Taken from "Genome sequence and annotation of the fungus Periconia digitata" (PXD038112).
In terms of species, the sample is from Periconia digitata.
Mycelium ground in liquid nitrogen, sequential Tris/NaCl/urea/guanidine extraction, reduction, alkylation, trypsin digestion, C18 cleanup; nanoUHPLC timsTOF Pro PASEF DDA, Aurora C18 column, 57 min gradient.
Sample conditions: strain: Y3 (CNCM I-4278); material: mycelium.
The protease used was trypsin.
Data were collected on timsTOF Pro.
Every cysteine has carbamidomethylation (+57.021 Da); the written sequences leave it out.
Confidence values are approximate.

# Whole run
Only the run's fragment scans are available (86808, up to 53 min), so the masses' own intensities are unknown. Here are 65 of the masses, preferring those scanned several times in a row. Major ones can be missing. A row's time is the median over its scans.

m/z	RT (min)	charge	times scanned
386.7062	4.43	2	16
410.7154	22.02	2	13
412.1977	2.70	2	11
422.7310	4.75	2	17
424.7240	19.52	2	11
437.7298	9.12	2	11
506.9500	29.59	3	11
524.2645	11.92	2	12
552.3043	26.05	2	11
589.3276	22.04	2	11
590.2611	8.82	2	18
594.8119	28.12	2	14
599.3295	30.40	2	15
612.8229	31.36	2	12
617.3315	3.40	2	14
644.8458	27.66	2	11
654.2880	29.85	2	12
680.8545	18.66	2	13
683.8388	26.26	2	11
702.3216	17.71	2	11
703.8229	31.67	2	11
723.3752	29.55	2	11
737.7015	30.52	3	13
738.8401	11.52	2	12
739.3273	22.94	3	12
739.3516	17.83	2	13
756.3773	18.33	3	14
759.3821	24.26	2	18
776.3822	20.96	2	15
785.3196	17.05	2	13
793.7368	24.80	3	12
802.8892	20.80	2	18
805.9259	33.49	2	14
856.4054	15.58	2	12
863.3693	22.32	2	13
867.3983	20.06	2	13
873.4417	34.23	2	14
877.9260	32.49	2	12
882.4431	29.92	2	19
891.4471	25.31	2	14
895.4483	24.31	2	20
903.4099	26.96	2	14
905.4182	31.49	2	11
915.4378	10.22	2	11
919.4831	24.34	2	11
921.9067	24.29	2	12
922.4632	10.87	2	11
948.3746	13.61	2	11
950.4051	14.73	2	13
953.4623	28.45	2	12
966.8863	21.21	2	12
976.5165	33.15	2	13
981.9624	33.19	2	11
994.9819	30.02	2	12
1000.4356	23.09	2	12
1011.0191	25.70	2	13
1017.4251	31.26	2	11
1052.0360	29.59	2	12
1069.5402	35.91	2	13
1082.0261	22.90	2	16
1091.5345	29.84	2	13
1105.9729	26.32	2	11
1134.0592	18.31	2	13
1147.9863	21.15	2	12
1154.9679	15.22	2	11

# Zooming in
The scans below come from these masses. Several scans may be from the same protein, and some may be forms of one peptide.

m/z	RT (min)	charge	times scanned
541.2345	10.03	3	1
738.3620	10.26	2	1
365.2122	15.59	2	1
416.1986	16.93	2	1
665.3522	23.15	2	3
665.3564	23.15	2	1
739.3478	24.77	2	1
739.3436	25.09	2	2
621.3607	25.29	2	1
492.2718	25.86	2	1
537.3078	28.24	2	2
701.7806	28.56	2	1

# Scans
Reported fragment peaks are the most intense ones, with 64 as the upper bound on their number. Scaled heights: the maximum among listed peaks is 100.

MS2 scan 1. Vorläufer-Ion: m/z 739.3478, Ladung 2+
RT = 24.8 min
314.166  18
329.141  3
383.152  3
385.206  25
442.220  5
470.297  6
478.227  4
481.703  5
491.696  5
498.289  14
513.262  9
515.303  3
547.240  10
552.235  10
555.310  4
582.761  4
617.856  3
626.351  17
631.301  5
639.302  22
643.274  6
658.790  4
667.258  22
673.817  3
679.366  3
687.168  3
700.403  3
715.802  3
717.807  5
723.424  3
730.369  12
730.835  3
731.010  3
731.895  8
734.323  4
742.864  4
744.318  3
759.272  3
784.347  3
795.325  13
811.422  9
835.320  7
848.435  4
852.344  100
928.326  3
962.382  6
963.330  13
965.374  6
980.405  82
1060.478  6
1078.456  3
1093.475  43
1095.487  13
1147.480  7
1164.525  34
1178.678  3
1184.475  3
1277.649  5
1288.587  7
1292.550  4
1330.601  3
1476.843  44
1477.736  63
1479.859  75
Match: AEIALQGQDFDDR, 0.99
From: RRM domain-containing protein (PDIGIT_LOCUS6095, A0A9W4UBV3)
Fragment annotation:
m/z 852.344: y7
m/z 980.405: y8
m/z 1093.475: y9
m/z 1164.525: y10
m/z 385.206: b4
m/z 667.258: y5
m/z 639.302: y11^2
m/z 314.166: b3
m/z 626.351: b6
m/z 498.289: b5
m/z 795.325: y6
m/z 552.235: y4
m/z 547.240: y9^2
m/z 811.422: b8
m/z 1147.480: y10-NH3
m/z 835.320: y7-NH3
m/z 962.382: y8-H2O
m/z 481.703: y8-H2O^2
m/z 582.761: y10^2
m/z 730.835: prec-NH3^2

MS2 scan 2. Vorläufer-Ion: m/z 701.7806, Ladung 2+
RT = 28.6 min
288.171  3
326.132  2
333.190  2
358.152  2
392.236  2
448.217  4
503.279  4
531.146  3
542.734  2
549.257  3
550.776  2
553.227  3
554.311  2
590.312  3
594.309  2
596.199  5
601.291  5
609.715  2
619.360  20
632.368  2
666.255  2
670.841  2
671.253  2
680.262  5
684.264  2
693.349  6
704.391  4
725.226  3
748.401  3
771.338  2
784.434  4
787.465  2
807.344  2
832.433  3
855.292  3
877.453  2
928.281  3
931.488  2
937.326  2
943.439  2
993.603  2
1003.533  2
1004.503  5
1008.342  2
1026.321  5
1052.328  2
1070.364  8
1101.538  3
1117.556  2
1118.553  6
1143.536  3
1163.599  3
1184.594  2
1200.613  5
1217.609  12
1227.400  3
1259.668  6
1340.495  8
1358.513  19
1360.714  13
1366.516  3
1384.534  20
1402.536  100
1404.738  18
Match: none found

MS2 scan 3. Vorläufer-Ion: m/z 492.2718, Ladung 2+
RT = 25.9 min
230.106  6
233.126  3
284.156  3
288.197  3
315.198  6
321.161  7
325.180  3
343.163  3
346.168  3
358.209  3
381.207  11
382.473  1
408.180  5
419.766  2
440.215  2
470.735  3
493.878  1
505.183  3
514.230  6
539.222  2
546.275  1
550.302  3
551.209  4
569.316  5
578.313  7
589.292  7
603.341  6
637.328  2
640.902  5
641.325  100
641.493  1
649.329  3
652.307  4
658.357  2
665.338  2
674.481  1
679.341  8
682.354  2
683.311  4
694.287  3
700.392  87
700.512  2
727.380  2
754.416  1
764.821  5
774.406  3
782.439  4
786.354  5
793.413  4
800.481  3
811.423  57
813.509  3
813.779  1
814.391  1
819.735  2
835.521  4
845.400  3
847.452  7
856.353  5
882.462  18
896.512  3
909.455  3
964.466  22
Match: SPVPSLDIR, 0.75; something else, 0.25
From: Major facilitator superfamily (MFS) profile domain-containing protein (PDIGIT_LOCUS6957, A0A9W4XMG8), if the peptide is right
Fragment annotation:
m/z 700.392: y6
m/z 381.207: b4
m/z 603.341: y5
m/z 782.439: y7-NH3
m/z 284.156: b3
m/z 288.197: y2
m/z 896.512: y8

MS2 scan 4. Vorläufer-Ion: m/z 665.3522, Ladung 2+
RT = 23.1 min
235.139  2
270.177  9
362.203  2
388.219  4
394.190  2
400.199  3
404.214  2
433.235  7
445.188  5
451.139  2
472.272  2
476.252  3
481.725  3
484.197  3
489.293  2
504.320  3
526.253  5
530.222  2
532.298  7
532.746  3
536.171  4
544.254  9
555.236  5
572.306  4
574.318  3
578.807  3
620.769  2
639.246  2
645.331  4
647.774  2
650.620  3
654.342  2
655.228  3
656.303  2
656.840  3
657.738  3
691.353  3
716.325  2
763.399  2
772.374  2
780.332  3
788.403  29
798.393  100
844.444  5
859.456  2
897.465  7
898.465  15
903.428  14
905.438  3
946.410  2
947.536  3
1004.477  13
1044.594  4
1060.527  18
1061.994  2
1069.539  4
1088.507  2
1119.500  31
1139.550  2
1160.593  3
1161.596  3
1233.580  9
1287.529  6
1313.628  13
Match: GIVYVPEEQAPK, 0.65; something else, 0.35
From: GOLD domain-containing protein (PDIGIT_LOCUS15431, A0A9W4UTT8), if the peptide is right
Fragment annotation:
m/z 798.393: y7
m/z 1060.527: y9
m/z 270.177: b3
m/z 897.465: y8
m/z 555.236: int. PEEQA
m/z 572.306: y5
m/z 1069.539: b10-NH3
m/z 656.840: prec-NH3^2
m/z 362.203: int. VYV

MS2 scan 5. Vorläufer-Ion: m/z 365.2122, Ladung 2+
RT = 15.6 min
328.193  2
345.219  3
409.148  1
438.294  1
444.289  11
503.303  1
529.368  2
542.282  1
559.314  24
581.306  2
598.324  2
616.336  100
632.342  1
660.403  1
Match: IGDVLGR, 0.98
From: Major facilitator superfamily (MFS) profile domain-containing protein (PDIGIT_LOCUS6957, A0A9W4XMG8)
Fragment annotation:
m/z 616.336: y6
m/z 559.314: y5
m/z 444.289: y4
m/z 345.219: y3
m/z 328.193: y3-NH3
m/z 598.324: y6-H2O

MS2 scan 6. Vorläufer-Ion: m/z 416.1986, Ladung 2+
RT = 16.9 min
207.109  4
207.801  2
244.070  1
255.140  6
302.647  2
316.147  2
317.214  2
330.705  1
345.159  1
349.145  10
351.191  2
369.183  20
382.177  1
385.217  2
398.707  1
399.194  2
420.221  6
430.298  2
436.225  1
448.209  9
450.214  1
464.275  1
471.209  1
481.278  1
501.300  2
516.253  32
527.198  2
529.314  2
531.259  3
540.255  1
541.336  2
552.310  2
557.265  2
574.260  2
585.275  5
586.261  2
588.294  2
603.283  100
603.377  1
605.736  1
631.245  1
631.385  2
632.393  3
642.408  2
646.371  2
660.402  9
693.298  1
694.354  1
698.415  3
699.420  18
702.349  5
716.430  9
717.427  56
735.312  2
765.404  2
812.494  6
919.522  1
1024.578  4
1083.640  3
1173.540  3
Match: EVSFNVH, 0.98
From: GOLD domain-containing protein (PDIGIT_LOCUS15431, A0A9W4UTT8)
Fragment annotation:
m/z 603.283: y5
m/z 516.253: y4
m/z 369.183: y3
m/z 349.145: int. SFN
m/z 255.140: y2
m/z 702.349: y6
m/z 585.275: y5-H2O
m/z 586.261: y5-NH3
m/z 316.147: b3

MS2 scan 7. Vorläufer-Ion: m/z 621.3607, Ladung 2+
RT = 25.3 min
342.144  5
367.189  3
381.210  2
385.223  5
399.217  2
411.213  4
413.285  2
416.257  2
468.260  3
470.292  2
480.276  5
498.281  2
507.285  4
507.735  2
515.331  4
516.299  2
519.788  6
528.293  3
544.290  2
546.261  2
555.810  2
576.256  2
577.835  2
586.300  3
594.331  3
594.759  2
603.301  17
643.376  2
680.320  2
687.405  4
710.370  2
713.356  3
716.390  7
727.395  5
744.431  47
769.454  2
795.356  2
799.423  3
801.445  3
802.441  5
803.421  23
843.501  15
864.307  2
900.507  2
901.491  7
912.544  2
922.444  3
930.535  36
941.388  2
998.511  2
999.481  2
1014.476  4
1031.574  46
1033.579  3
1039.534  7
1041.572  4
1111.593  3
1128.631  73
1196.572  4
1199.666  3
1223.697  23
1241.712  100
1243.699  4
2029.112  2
Match: LPTSVTQVQLR, 0.99
From: RRM domain-containing protein (PDIGIT_LOCUS6095, A0A9W4UBV3)
Fragment annotation:
m/z 1241.712: prec
m/z 1128.631: y10
m/z 744.431: y6
m/z 1031.574: y9
m/z 930.535: y8
m/z 843.501: y7
m/z 727.395: b7
m/z 480.276: b5-H2O
m/z 515.331: y4
m/z 507.285: y9-H2O^2
m/z 1111.593: y10-NH3
m/z 470.292: a5
m/z 555.810: y10-H2O^2
m/z 381.210: b4-H2O
m/z 416.257: y3
m/z 912.544: y8-H2O
m/z 516.299: y9^2
m/z 643.376: y5
m/z 498.281: b5
m/z 399.217: b4
m/z 710.370: b7-NH3

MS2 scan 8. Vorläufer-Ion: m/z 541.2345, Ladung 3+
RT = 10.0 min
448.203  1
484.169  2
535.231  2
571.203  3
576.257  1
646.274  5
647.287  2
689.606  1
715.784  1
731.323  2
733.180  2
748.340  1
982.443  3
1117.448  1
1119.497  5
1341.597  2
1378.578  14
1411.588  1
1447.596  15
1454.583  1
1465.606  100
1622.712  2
Match: GVSSGDHSFTAQEDGK, 0.99
From: GOLD domain-containing protein (PDIGIT_LOCUS15431, A0A9W4UTT8)
Fragment annotation:
m/z 1465.606: y14
m/z 1447.596: y14-H2O
m/z 1378.578: y13
m/z 646.274: y12^2
m/z 1119.497: y10
m/z 982.443: y9
m/z 535.231: prec-H2O^3
m/z 647.287: y6
m/z 731.323: y7-NH3
m/z 748.340: y7
m/z 448.203: y4
m/z 576.257: y5

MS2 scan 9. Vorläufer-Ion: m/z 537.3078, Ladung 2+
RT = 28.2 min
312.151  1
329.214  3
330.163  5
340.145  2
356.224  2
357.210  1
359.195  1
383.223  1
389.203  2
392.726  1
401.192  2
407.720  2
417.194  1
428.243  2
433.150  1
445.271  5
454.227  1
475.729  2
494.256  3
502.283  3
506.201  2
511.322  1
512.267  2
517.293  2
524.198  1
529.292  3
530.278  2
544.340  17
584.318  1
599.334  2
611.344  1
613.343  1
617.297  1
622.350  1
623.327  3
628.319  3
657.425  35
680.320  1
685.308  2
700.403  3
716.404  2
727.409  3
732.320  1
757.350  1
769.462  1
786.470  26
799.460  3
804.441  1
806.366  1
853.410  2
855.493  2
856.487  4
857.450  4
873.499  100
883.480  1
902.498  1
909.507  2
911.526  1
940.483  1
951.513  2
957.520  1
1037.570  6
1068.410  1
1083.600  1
Match: SLSELVAQVK, 0.99
From: GOLD domain-containing protein (PDIGIT_LOCUS15431, A0A9W4UTT8)
Fragment annotation:
m/z 873.499: y8
m/z 657.425: y6
m/z 786.470: y7
m/z 544.340: y5
m/z 445.271: y4
m/z 330.163: int. LSE
m/z 502.283: a5
m/z 329.214: y6^2
m/z 428.243: y4-NH3
m/z 512.267: b5-H2O
m/z 356.224: y3-H2O
m/z 855.493: y8-H2O
m/z 909.507: b9-H2O
m/z 389.203: a4
m/z 530.278: b5
m/z 417.194: b4
m/z 611.344: b6-H2O
m/z 312.151: int. LSE-H2O
m/z 357.210: y3-NH3

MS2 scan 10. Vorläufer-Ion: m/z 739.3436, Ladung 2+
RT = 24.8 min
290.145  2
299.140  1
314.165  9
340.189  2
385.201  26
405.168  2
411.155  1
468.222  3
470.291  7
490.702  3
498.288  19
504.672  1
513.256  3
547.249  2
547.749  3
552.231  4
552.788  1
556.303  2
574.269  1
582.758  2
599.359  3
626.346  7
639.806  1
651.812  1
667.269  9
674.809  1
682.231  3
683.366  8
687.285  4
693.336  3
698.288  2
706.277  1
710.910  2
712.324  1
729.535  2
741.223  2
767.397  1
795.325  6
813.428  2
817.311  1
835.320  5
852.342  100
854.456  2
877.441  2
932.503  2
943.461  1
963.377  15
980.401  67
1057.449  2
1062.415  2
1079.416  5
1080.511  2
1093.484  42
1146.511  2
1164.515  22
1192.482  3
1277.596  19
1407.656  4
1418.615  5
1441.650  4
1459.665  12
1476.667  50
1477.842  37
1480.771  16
The same precursor as scan 1 and at about the same time. Shared peaks include that scan's y5, y6, y7, y8, y9, y9^2, y10 and y10^2.
Match: AEIALQGQDFDDR, 0.99
From: RRM domain-containing protein (PDIGIT_LOCUS6095, A0A9W4UBV3)
Fragment annotation:
m/z 852.342: y7
m/z 980.401: y8
m/z 1093.484: y9
m/z 385.201: b4
m/z 1164.515: y10
m/z 498.288: b5
m/z 1277.596: y11
m/z 963.377: y8-NH3
m/z 667.269: y5
m/z 314.165: b3
m/z 683.366: b7
m/z 626.346: b6
m/z 470.291: a5
m/z 795.325: y6
m/z 835.320: y7-NH3
m/z 552.231: y4
m/z 490.702: y8^2
m/z 405.168: y3
m/z 1146.511: y10-H2O
m/z 582.758: y10^2
m/z 290.145: y2
m/z 547.249: y9^2

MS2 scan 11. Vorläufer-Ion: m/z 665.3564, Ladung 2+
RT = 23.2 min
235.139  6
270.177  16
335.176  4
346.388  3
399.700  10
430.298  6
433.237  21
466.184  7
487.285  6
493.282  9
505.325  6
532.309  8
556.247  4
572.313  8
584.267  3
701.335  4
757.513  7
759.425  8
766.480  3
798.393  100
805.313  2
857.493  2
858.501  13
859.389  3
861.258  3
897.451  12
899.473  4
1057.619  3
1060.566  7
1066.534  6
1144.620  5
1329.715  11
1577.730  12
Match: GIVYVPEEQAPK, 0.85; something else, 0.15
From: GOLD domain-containing protein (PDIGIT_LOCUS15431, A0A9W4UTT8)
Fragment annotation:
m/z 798.393: y7
m/z 433.237: b4
m/z 270.177: b3
m/z 897.451: y8
m/z 399.700: y7^2
m/z 572.313: y5
m/z 532.309: b5
m/z 701.335: y6

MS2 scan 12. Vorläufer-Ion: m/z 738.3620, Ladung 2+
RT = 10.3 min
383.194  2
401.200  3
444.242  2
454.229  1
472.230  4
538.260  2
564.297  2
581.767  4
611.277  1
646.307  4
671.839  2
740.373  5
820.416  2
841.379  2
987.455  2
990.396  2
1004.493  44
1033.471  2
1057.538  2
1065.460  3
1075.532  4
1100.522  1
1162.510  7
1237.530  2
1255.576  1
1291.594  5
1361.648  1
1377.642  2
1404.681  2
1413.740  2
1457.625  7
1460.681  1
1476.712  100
Match: AISEAPSNAASTTQK, 0.99
From: RRM domain-containing protein (PDIGIT_LOCUS6095, A0A9W4UBV3)
Fragment annotation:
m/z 1004.493: y10
m/z 1291.594: y13
m/z 1075.532: y11
m/z 646.307: y13^2
m/z 401.200: b4
m/z 564.297: y5
m/z 1057.538: y11-H2O
m/z 383.194: b4-H2O
m/z 820.416: y8
m/z 987.455: y10-NH3
m/z 1404.681: y14
m/z 1100.522: b12
m/z 454.229: y9^2

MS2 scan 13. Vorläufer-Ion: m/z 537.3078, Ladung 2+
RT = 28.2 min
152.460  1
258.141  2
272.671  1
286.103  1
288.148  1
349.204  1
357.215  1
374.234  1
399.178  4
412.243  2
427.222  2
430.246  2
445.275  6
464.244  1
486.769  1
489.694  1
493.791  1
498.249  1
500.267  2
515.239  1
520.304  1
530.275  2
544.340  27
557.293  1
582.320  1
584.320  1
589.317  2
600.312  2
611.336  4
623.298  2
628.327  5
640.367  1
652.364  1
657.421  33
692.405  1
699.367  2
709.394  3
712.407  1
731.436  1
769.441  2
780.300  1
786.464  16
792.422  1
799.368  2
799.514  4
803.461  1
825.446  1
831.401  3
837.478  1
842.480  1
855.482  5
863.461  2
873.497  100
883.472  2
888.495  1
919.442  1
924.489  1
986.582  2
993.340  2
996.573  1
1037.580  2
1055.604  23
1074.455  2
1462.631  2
The same precursor as scan 9 and at about the same time. Recurring here: that scan's b5, y4, y5, y6, y7 and y8.
Match: SLSELVAQVK, 0.99
From: GOLD domain-containing protein (PDIGIT_LOCUS15431, A0A9W4UTT8)
Fragment annotation:
m/z 873.497: y8
m/z 657.421: y6
m/z 544.340: y5
m/z 786.464: y7
m/z 445.275: y4
m/z 855.482: y8-H2O
m/z 611.336: b6-H2O
m/z 399.178: b4-H2O
m/z 530.275: b5
m/z 769.441: y7-NH3
m/z 986.582: y9
m/z 374.234: y3
m/z 272.671: y5^2
m/z 493.791: y9^2
m/z 357.215: y3-NH3
m/z 288.148: b3

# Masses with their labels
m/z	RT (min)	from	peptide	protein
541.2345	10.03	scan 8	GVSSGDHSFTAQEDGK	GOLD domain-containing protein (A0A9W4UTT8)
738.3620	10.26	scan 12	AISEAPSNAASTTQK	RRM domain-containing protein (A0A9W4UBV3)
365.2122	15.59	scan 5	IGDVLGR	Major facilitator superfamily (MFS) profile domain-containing protein (A0A9W4XMG8)
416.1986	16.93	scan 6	EVSFNVH	GOLD domain-containing protein (A0A9W4UTT8)
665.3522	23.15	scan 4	GIVYVPEEQAPK (uncertain)	GOLD domain-containing protein (A0A9W4UTT8), if the peptide is right
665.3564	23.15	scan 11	GIVYVPEEQAPK	GOLD domain-containing protein (A0A9W4UTT8)
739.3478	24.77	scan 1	AEIALQGQDFDDR	RRM domain-containing protein (A0A9W4UBV3)
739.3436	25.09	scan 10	AEIALQGQDFDDR	RRM domain-containing protein (A0A9W4UBV3)
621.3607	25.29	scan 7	LPTSVTQVQLR	RRM domain-containing protein (A0A9W4UBV3)
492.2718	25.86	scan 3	SPVPSLDIR (uncertain)	Major facilitator superfamily (MFS) profile domain-containing protein (A0A9W4XMG8), if the peptide is right
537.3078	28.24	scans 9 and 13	SLSELVAQVK	GOLD domain-containing protein (A0A9W4UTT8)
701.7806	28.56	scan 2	no label	-

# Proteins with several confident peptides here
- Scans 1, 7, 10 and 12: 3 peptides of RRM domain-containing protein (PDIGIT_LOCUS6095, A0A9W4UBV3). These scans cover residues 812-826, 839-849 and 1162-1174 of its 1259 residues.
- Scans 6, 8, 9, 11 and 13: 4 peptides of GOLD domain-containing protein (PDIGIT_LOCUS15431, A0A9W4UTT8). These scans cover residues 78-93, 109-127 and 136-145 of its 203 residues. Scan 4 may belong here too.